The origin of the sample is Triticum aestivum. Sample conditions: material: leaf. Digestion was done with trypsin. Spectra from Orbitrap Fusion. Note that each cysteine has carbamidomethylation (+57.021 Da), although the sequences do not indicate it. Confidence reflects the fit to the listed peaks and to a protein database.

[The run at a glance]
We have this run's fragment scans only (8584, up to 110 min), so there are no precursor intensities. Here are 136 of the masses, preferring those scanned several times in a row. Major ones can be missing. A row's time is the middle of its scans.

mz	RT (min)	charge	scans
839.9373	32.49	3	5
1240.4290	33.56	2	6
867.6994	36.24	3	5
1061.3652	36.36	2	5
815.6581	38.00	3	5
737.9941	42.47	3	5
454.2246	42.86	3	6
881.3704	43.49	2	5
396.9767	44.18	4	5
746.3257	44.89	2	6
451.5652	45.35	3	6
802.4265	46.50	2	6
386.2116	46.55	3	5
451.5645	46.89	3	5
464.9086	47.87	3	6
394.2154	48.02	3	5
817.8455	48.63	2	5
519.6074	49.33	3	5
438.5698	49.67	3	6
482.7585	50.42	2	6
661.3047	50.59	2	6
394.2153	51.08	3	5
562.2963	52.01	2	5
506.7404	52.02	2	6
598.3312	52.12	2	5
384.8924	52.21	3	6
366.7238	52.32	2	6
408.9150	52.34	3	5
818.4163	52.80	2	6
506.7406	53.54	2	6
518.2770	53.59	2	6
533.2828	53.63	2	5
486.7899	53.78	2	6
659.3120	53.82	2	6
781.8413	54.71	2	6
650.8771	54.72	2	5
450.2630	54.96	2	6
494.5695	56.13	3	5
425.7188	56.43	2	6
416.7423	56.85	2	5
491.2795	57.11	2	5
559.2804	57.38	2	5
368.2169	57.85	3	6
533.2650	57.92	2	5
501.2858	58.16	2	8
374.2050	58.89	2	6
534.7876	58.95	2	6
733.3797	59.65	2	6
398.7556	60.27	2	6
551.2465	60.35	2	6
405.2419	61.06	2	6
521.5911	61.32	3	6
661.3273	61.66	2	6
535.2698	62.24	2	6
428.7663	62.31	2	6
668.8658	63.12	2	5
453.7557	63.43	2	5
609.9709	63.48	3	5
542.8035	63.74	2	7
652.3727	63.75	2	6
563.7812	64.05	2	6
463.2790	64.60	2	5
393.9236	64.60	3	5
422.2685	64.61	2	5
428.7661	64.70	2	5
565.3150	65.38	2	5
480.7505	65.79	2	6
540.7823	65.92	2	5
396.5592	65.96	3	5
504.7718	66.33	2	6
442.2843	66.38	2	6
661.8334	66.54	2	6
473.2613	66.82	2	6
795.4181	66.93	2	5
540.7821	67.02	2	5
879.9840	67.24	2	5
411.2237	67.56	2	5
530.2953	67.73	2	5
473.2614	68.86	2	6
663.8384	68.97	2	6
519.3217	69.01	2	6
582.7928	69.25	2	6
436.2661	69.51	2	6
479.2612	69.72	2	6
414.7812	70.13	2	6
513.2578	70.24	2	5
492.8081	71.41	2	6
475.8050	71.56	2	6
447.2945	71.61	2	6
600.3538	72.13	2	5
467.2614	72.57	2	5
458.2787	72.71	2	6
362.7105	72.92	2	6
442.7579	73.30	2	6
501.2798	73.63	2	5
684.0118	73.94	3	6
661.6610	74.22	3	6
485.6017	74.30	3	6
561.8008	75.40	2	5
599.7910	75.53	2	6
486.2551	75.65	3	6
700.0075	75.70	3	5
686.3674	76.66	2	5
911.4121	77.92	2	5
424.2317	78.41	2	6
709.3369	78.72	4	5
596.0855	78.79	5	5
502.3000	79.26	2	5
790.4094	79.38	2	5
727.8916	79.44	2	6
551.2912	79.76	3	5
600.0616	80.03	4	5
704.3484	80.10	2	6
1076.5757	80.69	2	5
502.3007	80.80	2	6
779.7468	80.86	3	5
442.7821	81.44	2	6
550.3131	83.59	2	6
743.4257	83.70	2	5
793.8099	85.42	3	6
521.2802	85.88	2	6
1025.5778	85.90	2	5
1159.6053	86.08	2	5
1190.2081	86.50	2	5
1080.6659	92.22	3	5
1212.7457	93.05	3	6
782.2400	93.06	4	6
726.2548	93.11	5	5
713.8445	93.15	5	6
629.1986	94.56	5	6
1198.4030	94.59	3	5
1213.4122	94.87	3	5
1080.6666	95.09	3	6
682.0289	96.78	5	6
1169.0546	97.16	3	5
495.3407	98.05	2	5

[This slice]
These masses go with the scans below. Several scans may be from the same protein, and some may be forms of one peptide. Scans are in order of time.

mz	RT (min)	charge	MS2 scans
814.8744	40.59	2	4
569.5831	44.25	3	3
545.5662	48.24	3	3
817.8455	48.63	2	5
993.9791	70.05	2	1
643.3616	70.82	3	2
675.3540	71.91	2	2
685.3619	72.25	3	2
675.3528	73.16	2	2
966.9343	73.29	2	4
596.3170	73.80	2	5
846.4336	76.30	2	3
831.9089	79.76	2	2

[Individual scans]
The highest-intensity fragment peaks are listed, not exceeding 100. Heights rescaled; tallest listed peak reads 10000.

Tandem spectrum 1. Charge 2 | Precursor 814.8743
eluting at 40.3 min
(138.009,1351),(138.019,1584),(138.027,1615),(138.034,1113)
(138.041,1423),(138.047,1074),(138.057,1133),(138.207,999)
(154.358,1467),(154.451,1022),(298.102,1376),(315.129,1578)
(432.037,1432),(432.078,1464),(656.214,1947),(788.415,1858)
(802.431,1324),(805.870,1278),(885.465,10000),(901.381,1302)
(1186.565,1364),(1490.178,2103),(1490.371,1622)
Sequence: QGEQDDAPPTTVENK
How sure: 0.90
Peak identities: b3-NH3+ 298.10, b3+ 315.13, b6-NH3+ 656.21, y7+ 788.42, precursor-H2O++ 805.87, y8+ 885.47, y11+ 1186.57

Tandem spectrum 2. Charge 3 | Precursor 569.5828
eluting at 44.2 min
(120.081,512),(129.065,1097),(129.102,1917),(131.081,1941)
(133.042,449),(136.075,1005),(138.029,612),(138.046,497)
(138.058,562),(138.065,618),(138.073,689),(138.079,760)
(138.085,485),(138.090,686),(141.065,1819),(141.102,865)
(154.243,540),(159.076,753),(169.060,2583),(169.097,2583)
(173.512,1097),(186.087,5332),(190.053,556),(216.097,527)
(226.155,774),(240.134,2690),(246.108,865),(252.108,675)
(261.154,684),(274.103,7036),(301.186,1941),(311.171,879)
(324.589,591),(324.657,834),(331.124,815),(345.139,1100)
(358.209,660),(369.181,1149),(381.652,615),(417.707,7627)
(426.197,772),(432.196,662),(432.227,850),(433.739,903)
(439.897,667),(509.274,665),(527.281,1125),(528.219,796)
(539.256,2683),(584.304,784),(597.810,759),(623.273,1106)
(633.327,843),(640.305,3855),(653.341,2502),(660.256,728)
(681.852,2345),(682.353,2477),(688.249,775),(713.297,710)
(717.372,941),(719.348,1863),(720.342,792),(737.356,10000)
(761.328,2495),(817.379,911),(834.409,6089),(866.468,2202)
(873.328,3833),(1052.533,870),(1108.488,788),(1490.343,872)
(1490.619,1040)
Sequence: GQFEHNCPPTNYSR
How sure: 0.99
Peak identities: immonium F 120.08, immonium C(cam) 133.04, immonium Y 136.08, b2-NH3+ 169.06, b2+ 186.09, TN internal 216.10, HN internal 252.11, y6++ 369.18, y7++ 417.71, FEHN internal 528.22, y4+ 539.26, y10++ 623.27, y5+ 640.31, b6+ 713.30, y6-H2O+ 719.35, y6+ 737.36, y12++ 761.33, y7-NH3+ 817.38, y7+ 834.41, b7+ 873.33, y9+ 1108.49

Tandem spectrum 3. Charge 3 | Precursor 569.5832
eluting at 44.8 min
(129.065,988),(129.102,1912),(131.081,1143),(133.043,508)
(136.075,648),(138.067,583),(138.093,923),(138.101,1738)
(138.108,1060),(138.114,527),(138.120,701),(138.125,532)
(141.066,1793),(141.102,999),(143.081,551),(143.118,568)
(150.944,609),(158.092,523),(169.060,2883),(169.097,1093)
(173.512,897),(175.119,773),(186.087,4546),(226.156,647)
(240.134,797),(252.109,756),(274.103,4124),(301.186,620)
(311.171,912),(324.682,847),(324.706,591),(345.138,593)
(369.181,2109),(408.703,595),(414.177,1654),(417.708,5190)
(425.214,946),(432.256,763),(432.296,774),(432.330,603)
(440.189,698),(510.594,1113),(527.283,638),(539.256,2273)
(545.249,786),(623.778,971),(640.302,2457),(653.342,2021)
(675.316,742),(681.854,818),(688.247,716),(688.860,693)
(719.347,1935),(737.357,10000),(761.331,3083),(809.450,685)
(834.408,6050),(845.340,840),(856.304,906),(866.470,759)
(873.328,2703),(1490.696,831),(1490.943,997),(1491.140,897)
The same precursor as scan 2. Shared peaks include scan 2's b7+, y4+, y5+, y6+, y6++, y7+, y7++ and y12++.
Sequence: GQFEHNCPPTNYSR
How sure: 0.99
Peak identities: immonium C(cam) 133.04, immonium Y 136.08, a2+ 158.09, b2-NH3+ 169.06, y1+ 175.12, b2+ 186.09, HN internal 252.11, y6++ 369.18, y7-H2O++ 408.70, FEH internal 414.18, y7++ 417.71, y3+ 425.21, y4+ 539.26, y5+ 640.30, y6-H2O+ 719.35, y6+ 737.36, y12++ 761.33, y7+ 834.41, a7+ 845.34, b7-NH3+ 856.30, b7+ 873.33

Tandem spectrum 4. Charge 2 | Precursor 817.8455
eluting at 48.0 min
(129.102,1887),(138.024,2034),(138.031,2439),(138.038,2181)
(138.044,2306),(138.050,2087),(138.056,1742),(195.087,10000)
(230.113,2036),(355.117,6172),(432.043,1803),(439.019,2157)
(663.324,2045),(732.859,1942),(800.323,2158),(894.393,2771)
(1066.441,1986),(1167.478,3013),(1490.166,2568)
Sequence: GHCITGDCAGALSCR
How sure: 0.90
Peak identities: b2+ 195.09, b3+ 355.12, y6+ 663.32, y8+ 894.39, y10+ 1066.44, y11+ 1167.48

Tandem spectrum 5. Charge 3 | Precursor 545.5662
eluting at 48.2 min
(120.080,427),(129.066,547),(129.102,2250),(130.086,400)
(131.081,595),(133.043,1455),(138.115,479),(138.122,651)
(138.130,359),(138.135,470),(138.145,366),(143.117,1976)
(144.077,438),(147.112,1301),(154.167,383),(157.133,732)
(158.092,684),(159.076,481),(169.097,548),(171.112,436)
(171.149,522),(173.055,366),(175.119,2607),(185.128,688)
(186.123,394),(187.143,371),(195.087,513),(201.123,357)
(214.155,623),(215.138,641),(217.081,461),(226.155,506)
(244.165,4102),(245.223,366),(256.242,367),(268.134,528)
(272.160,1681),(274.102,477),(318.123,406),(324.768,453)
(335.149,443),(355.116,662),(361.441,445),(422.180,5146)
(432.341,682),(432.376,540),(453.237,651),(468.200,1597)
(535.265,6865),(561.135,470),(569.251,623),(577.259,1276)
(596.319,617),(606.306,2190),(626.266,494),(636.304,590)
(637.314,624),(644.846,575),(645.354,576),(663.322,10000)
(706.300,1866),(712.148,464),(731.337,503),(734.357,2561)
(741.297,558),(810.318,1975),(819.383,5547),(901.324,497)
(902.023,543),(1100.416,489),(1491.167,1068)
Same neutral mass as scan 4, at another charge and at about the same time. Shared peaks include that scan's b2+, b3+ and y6+.
Sequence: GHCITGDCAGALSCR
How sure: 0.99
Peak identities: AG internal 129.07, TG-CO internal 131.08, immonium C(cam) 133.04, AL-CO internal 157.13, y1-NH3+ 158.09, TG internal 159.08, GD internal 173.06, y1+ 175.12, AL internal 185.13, IT-CO internal 187.14, b2+ 195.09, LS internal 201.12, IT internal 215.14, y4++ 268.13, ITG internal 272.16, TGD internal 274.10, y2-NH3+ 318.12, y2+ 335.15, b3+ 355.12, y3+ 422.18, b4+ 468.20, y4+ 535.27, b5+ 569.25, y5+ 606.31, b6+ 626.27, y6+ 663.32, y7+ 734.36, b7+ 741.30, b8+ 901.32, b11+ 1100.42

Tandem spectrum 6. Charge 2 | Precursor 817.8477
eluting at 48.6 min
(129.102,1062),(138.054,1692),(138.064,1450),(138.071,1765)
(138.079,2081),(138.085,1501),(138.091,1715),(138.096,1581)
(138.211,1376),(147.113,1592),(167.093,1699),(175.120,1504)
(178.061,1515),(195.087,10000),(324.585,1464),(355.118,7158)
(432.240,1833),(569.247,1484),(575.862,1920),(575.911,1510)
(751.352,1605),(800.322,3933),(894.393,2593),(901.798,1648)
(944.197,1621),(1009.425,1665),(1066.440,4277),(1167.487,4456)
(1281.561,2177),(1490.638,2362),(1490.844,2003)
The same neutral mass as scan 5, in a different charge state and at about the same time. Recurring here: scan 5's b2+, b3+, b5+ and y1+.
Sequence: GHCITGDCAGALSCR
How sure: 0.99
Peak identities: a2+ 167.09, y1+ 175.12, b2+ 195.09, b3+ 355.12, b5+ 569.25, y8+ 894.39, y9+ 1009.43, y10+ 1066.44, y11+ 1167.49

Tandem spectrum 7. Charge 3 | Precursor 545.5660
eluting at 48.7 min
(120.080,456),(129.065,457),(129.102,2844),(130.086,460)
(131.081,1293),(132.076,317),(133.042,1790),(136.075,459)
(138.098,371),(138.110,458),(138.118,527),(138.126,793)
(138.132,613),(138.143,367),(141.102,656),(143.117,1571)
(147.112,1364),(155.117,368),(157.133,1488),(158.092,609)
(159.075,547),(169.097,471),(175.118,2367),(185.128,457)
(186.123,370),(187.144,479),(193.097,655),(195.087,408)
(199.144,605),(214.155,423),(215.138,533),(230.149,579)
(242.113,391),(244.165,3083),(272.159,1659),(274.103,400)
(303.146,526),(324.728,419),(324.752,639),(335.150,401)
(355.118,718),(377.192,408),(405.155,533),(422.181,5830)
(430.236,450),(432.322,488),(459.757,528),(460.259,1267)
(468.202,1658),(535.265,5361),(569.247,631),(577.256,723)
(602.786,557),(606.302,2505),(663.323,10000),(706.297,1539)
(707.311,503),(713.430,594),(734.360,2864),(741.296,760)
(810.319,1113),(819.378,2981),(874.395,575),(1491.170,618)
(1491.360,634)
The same neutral mass as scan 4, at another charge. Shared peaks include that scan's b2+, b3+ and y6+.
Sequence: GHCITGDCAGALSCR
How sure: 0.99
Peak identities: AG internal 129.07, TG-CO internal 131.08, immonium C(cam) 133.04, AL-CO internal 157.13, y1-NH3+ 158.09, TG internal 159.08, y1+ 175.12, AL internal 185.13, IT-CO internal 187.14, b2+ 195.09, IT internal 215.14, ITG internal 272.16, TGD internal 274.10, y2+ 335.15, b3+ 355.12, y3-NH3+ 405.16, y3+ 422.18, b4+ 468.20, y4+ 535.27, b5+ 569.25, y5+ 606.30, y6+ 663.32, y7+ 734.36, b7+ 741.30

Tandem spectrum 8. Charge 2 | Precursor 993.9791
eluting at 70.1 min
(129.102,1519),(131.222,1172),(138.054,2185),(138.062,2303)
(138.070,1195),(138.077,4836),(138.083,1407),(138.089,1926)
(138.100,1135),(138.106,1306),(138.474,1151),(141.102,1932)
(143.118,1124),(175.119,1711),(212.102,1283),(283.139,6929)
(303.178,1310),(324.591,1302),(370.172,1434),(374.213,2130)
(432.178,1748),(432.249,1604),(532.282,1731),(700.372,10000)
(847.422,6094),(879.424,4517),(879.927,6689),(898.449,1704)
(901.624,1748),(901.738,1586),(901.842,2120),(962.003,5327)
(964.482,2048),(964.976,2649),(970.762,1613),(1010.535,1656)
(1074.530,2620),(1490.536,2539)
Sequence: LDPGQSWQLNM[Oxidation]PAGTAGAR selected as M+1
How sure: 0.90
Peak identities: y1+ 175.12, PGQ internal 283.14, y3+ 303.18, PGQS internal 370.17, y4+ 374.21, y6+ 532.28, y8+ 700.37, y9+ 847.42, y17++ 879.42, y17++ isotope 879.93, y11-CH4SO+ 1010.54, y11+ 1074.53

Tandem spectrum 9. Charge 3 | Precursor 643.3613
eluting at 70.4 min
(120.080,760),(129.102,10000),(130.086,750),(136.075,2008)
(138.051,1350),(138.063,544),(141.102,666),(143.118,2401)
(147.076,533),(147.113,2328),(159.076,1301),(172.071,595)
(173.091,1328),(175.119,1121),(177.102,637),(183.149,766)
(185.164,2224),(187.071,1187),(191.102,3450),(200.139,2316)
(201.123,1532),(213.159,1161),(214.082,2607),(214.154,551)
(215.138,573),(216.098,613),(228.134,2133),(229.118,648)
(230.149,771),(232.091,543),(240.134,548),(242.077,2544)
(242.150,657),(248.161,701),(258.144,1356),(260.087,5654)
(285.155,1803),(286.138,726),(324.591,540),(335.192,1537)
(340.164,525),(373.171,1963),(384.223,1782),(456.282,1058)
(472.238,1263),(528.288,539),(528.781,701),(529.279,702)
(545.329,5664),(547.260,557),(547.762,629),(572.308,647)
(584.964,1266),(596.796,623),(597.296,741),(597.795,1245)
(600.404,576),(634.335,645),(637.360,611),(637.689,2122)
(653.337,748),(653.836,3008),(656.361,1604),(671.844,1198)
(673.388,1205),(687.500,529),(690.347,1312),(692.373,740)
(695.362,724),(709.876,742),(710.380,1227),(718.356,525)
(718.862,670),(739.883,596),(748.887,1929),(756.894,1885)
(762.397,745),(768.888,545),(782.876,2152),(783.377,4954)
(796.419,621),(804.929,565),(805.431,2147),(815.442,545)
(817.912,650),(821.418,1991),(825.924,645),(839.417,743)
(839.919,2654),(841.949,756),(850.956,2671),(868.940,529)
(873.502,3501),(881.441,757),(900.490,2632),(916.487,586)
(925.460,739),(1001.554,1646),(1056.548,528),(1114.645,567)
Sequence: KVEVDKDLQSLQPLSTK
How sure: 0.99
Peak identities: y1-H2O+ 129.10, y1-NH3+ 130.09, y1+ 147.11, y2-H2O+ 230.15, y2+ 248.16, y3+ 335.19, b4+ 456.28, EVDK internal 472.24, b9++ 528.29, y5+ 545.33, precursor-H2O+++ 637.36, precursor-NH3+++ 637.69, y6-NH3+ 656.36, y6+ 673.39, b12++ 692.37, b7-H2O+ 796.42, y15-H2O++ 841.95, y15++ 850.96, y8+ 873.50, y16++ 900.49, y9+ 1001.55, y10+ 1114.65

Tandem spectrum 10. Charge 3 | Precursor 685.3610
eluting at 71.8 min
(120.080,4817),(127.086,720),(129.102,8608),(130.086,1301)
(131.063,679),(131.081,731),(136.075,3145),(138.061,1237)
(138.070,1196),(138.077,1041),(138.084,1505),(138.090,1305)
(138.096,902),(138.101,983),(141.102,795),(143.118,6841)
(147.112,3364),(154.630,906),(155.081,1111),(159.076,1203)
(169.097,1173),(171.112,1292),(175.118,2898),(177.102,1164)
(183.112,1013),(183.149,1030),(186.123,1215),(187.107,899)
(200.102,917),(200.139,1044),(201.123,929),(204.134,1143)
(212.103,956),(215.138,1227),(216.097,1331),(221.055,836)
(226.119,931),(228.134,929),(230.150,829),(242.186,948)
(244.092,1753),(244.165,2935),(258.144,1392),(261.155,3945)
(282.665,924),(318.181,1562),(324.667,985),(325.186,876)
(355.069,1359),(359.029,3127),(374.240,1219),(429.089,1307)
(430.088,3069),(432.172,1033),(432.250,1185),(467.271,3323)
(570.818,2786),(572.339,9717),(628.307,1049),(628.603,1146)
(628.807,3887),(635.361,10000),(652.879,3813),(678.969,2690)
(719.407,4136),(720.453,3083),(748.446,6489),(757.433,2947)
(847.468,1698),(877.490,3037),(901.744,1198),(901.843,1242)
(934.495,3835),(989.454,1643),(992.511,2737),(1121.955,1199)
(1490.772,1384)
Sequence: RPAAAPAIEDQSQFPTLGGK
How sure: 0.99
Peak identities: immonium F 120.08, y1-H2O+ 129.10, y1-NH3+ 130.09, y3++ 131.08, PA-CO internal 141.10, LG-CO internal 143.12, y1+ 147.11, PA internal 169.10, LG internal 171.11, y2-H2O+ 186.12, y2-NH3+ 187.11, y2+ 204.13, TL internal 215.14, QS internal 216.10, LGG internal 228.13, DQ internal 244.09, y3+ 261.16, b6++ 282.67, b7++ 318.18, y4+ 374.24, b5+ 467.27, y6+ 572.34, b7+ 635.36, y7+ 719.41, a8+ 720.45, b8+ 748.45, y8+ 847.47, b9+ 877.49, y9+ 934.50, b10+ 992.51

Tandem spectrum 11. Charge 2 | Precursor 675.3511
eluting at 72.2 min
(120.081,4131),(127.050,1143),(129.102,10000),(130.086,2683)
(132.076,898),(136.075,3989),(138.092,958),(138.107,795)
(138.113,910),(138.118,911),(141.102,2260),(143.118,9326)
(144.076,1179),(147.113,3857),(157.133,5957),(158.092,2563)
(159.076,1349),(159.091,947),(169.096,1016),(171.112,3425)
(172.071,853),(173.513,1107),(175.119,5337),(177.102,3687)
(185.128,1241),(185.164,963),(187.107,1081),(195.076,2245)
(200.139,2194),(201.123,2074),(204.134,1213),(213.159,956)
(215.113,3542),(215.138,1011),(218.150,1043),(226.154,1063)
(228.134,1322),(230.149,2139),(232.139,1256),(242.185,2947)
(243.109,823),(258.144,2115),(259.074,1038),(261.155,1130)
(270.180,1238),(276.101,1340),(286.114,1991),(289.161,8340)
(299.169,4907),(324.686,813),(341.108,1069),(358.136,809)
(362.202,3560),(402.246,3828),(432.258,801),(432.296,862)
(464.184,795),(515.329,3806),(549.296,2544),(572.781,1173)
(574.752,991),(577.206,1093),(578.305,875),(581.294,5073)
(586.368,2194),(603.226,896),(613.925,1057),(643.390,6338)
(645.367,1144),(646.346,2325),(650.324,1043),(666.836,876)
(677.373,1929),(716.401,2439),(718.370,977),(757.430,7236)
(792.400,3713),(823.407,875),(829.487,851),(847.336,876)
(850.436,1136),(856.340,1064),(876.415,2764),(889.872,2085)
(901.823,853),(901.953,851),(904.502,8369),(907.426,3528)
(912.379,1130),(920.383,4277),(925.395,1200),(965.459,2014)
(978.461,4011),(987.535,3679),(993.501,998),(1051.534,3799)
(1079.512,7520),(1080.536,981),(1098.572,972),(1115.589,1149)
Sequence: AVQM[Oxidation]FNGALLGGR
How sure: 0.99
Peak identities: immonium F 120.08, a2+ 143.12, y1-NH3+ 158.09, b2+ 171.11, y1+ 175.12, y2-NH3+ 215.11, LGG internal 228.13, y2+ 232.14, NGA internal 243.11, y3+ 289.16, b3+ 299.17, y4+ 402.25, y5+ 515.33, y6+ 586.37, y7+ 643.39, precursor-NH3++ 666.84, y8+ 757.43, y9+ 904.50, y10-CH4SO+ 987.54, y10+ 1051.53, y11-CH4SO+ 1115.59

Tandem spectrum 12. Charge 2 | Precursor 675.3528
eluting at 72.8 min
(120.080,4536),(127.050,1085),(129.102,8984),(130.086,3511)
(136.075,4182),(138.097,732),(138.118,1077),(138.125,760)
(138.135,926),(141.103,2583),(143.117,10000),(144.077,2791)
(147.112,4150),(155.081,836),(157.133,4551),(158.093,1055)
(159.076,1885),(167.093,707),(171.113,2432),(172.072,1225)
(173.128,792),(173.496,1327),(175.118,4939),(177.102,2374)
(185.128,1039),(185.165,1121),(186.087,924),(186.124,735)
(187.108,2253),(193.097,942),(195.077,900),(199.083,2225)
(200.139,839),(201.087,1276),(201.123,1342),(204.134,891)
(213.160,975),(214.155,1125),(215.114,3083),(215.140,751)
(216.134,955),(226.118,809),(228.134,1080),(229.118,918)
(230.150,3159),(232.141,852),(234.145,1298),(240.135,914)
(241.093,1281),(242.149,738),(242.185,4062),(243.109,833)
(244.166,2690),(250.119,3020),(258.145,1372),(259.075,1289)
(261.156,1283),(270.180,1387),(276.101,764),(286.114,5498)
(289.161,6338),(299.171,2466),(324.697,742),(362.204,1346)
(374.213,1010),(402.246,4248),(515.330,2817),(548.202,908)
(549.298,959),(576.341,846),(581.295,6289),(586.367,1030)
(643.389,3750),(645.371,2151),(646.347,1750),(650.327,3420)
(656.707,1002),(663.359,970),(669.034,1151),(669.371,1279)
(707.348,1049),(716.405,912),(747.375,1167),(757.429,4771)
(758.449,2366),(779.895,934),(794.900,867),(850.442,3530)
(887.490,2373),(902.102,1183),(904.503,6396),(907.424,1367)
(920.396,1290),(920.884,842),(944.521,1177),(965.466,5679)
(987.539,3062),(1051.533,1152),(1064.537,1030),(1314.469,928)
The same precursor as scan 11. Shared peaks include that scan's y3+, y4+, y5+, y6+, y7+, y8+, y9+ and y10+.
Sequence: AVQM[Oxidation]FNGALLGGR
How sure: 0.99
Peak identities: immonium F 120.08, a2+ 143.12, y1-NH3+ 158.09, b2+ 171.11, y1+ 175.12, y2-NH3+ 215.11, LGG internal 228.13, y2+ 232.14, GAL internal 242.15, NGA internal 243.11, y3+ 289.16, b3+ 299.17, y4+ 402.25, y5+ 515.33, y6+ 586.37, y7+ 643.39, y8+ 757.43, y9+ 904.50, y10-CH4SO+ 987.54, y10+ 1051.53

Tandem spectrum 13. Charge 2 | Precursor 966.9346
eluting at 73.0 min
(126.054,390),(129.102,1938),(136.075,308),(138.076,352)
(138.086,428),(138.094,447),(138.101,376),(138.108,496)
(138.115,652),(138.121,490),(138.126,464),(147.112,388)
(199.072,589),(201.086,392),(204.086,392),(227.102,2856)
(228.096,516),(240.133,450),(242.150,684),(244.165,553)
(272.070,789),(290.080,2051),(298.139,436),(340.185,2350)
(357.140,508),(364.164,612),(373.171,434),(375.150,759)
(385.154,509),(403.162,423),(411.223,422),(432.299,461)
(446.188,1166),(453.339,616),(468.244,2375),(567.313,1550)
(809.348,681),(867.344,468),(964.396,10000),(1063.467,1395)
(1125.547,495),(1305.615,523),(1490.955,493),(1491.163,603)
Sequence: ECLPELQVPGGCASACGK
How sure: 0.90
Peak identities: y1-H2O+ 129.10, y1+ 147.11, b2-H2O+ 272.07, b2+ 290.08, LPE internal 340.19, y3+ 364.16, b3-H2O+ 385.15, b3+ 403.16, PELQ internal 468.24, PELQV internal 567.31, y9+ 867.34, y10+ 964.40, y11+ 1063.47

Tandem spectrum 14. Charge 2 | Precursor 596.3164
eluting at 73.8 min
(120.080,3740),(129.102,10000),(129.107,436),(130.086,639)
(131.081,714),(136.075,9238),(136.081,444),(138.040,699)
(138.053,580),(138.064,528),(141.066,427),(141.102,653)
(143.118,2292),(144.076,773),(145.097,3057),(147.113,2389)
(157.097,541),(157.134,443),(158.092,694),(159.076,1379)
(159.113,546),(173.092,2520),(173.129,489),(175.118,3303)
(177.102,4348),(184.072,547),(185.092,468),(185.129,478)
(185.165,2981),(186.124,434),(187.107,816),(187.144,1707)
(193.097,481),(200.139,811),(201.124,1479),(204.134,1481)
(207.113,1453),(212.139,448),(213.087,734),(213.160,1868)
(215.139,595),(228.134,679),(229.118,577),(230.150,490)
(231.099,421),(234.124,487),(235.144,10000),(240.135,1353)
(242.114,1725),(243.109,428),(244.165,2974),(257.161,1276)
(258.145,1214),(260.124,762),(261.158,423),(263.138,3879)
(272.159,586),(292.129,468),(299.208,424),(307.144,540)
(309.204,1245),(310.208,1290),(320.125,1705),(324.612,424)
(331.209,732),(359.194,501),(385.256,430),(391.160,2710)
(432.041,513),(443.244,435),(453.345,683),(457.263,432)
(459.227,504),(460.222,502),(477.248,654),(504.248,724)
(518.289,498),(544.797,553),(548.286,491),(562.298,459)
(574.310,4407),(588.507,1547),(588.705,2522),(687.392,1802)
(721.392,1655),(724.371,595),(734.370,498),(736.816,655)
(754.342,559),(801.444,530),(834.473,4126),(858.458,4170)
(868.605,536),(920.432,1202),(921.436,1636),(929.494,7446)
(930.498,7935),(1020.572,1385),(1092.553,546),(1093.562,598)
Sequence: VYAGNLGWGVR
How sure: 0.99
Peak identities: immonium Y 136.08, y1-NH3+ 158.09, y1+ 175.12, a2+ 235.14, AGN internal 243.11, y2-NH3+ 257.16, b2+ 263.14, YAG internal 292.13, y3+ 331.21, y5+ 574.31, y6+ 687.39, y7+ 801.44, y8+ 858.46, y9+ 929.49, y9+ isotope 930.50, y10+ 1092.55, y10+ isotope 1093.56

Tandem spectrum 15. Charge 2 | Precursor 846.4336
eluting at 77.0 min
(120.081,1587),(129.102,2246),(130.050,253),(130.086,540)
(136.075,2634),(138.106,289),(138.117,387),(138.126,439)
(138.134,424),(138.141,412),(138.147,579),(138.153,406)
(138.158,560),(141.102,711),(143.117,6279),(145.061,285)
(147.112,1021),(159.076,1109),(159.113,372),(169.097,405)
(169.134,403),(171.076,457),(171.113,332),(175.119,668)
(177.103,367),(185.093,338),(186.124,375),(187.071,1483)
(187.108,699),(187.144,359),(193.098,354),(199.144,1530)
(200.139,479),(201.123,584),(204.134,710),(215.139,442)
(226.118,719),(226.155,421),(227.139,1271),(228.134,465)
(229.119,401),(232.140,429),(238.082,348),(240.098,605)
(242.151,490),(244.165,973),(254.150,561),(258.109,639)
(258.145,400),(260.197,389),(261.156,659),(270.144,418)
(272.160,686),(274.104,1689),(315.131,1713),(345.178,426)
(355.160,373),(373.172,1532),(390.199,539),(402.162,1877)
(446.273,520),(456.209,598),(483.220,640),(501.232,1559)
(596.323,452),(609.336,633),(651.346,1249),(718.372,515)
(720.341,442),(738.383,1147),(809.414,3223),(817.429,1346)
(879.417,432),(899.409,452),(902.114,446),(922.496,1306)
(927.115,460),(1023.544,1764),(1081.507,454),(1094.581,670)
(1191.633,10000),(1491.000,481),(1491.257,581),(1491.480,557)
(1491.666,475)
Sequence: VSGEQPATLAEYTLGR
How sure: 0.99
Peak identities: immonium Y 136.08, a2+ 159.11, b2-H2O+ 169.10, y1+ 175.12, b2+ 187.11, b3-H2O+ 226.12, y2+ 232.14, TLG-H2O internal 254.15, PAT internal 270.14, TLG internal 272.16, SGE internal 274.10, GEQ internal 315.13, a4+ 345.18, b4-H2O+ 355.16, b4+ 373.17, SGEQ internal 402.16, y4+ 446.27, b5-H2O+ 483.22, b5+ 501.23, y11++ 596.32, y5+ 609.34, y12-H2O++ 651.35, y6+ 738.38, y7+ 809.41, y8+ 922.50, y9+ 1023.54, y10+ 1094.58, y11+ 1191.63

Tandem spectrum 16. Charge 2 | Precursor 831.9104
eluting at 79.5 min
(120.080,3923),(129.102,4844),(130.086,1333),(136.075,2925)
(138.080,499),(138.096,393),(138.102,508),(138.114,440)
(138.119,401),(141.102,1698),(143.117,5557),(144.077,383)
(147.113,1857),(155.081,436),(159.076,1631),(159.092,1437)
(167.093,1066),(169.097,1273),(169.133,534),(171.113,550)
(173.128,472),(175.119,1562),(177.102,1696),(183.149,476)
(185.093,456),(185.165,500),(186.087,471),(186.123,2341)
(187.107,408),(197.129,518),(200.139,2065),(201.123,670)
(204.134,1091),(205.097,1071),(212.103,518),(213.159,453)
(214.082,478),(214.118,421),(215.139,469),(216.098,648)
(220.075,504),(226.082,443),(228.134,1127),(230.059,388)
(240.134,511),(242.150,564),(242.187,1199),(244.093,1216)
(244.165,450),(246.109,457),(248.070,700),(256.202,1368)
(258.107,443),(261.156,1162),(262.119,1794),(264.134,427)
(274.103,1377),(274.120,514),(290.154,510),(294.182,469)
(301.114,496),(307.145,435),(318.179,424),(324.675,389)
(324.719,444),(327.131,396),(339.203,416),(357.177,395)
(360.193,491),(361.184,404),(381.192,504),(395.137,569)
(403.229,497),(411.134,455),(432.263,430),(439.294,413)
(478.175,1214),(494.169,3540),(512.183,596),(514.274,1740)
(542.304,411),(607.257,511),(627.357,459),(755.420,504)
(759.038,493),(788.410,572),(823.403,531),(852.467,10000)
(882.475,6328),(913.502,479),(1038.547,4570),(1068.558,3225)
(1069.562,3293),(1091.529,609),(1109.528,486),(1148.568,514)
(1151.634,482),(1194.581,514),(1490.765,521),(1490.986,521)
Sequence: CSYTIWPGALPGGGAR
How sure: 0.99
Peak identities: immonium Y 136.08, immonium W 159.09, y1+ 175.12, GGA internal 186.09, PGG internal 212.10, a2+ 220.08, b2-H2O+ 230.06, GAL internal 242.15, b2+ 248.07, PGAL internal 339.20, b3+ 411.13, b4-H2O+ 494.17, b4+ 512.18, y6+ 514.27, b5-H2O+ 607.26, y7+ 627.36, y9+ 755.42, precursor-NH3++ 823.40, y10+ 852.47, y11+ 1038.55, y12+ 1151.63

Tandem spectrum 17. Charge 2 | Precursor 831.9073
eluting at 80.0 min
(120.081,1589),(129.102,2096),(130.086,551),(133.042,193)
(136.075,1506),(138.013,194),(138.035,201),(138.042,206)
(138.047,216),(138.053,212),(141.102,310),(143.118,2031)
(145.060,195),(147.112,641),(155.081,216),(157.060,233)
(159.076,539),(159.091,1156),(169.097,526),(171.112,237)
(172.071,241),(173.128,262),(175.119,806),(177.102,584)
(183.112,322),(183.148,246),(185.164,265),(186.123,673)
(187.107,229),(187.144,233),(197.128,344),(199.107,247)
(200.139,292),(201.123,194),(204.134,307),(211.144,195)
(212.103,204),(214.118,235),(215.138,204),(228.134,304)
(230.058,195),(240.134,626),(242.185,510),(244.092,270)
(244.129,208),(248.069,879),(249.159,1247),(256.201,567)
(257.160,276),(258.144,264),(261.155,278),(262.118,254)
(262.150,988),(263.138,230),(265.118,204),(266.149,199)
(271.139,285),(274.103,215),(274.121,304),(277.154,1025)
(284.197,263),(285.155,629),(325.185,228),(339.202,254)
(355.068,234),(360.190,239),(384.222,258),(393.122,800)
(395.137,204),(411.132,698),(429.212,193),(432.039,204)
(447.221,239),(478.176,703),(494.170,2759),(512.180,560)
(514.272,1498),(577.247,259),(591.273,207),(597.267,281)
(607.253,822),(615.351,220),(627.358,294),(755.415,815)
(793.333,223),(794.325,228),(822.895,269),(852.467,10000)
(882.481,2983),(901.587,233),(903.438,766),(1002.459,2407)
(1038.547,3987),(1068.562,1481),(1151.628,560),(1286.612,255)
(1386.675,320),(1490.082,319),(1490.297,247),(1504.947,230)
Same precursor as scan 16. Recurring here: scan 16's b4+, y1+, y6+, y7+, y9+, y10+, y11+ and y12+.
Sequence: CSYTIWPGALPGGGAR
How sure: 0.99
Peak identities: a1+ 133.04, immonium Y 136.08, PG internal 155.08, immonium W 159.09, GGG internal 172.07, y1+ 175.12, LP-CO internal 183.15, TI-CO internal 187.14, TI-H2O internal 197.13, LP internal 211.14, PGG internal 212.10, TI internal 215.14, b2-H2O+ 230.06, b2+ 248.07, YT internal 265.12, LPGG internal 325.19, PGAL internal 339.20, b3-H2O+ 393.12, b3+ 411.13, b4-H2O+ 494.17, b4+ 512.18, y6+ 514.27, b5-H2O+ 607.25, y7+ 627.36, y9+ 755.42, b6-H2O+ 793.33, precursor-H2O++ 822.90, y10+ 852.47, y11+ 1038.55, y12+ 1151.63

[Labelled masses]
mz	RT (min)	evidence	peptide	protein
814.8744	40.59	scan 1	QGEQDDAPPTTVENK	Hyaluronan/mRNA-binding protein domain-containing protein (A0A077S2Z7)
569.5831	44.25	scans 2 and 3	GQFEHNCPPTNYSR	Thaumatin-like protein (A0A9R1HDJ2)
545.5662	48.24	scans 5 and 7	GHCITGDCAGALSCR	Thaumatin-like protein (A0A9R1HDJ2)
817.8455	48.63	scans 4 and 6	GHCITGDCAGALSCR	Thaumatin-like protein (A0A9R1HDJ2)
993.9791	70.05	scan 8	LDPGQSWQLNM[Oxidation]PAGTAGAR selected as M+1	Thaumatin-like protein (A0A9R1HDJ2)
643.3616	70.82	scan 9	KVEVDKDLQSLQPLSTK	Hyaluronan/mRNA-binding protein domain-containing protein (A0A077S2Z7)
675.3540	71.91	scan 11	AVQM[Oxidation]FNGALLGGR	RRM domain-containing protein (A0A9R1DZL7)
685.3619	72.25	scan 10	RPAAAPAIEDQSQFPTLGGK	a variant or close relative of Hyaluronan/mRNA-binding protein domain-containing protein (A0A077S2Z7)
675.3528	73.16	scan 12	AVQM[Oxidation]FNGALLGGR	RRM domain-containing protein (A0A9R1DZL7)
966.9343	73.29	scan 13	ECLPELQVPGGCASACGK	Thaumatin-like protein (A0A9R1HDJ2)
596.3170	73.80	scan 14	VYAGNLGWGVR	RRM domain-containing protein (A0A9R1DZL7)
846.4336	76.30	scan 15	VSGEQPATLAEYTLGR	Thaumatin-like protein (A0A9R1HDJ2)
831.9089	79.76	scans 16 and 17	CSYTIWPGALPGGGAR	Thaumatin-like protein (A0A9R1HDJ2)

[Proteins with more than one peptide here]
- Scans 1, 9 and 10: 3 peptides of Hyaluronan/mRNA-binding protein domain-containing protein (LOC123070755, A0A077S2Z7) or of its close relatives.
- Scans 2, 3, 4, 5, 6, 7, 8, 13, 15, 16 and 17: 6 peptides of Thaumatin-like protein (CFC21_069600, A0A9R1HDJ2). These scans cover residues 53-87, 102-132, 173-190 and 200-213 of its 257 residues.
- Scans 11, 12 and 14: 2 peptides of RRM domain-containing protein (CFC21_016842, A0A9R1DZL7). These scans cover residues 170-182 and 219-229 of its 348 residues.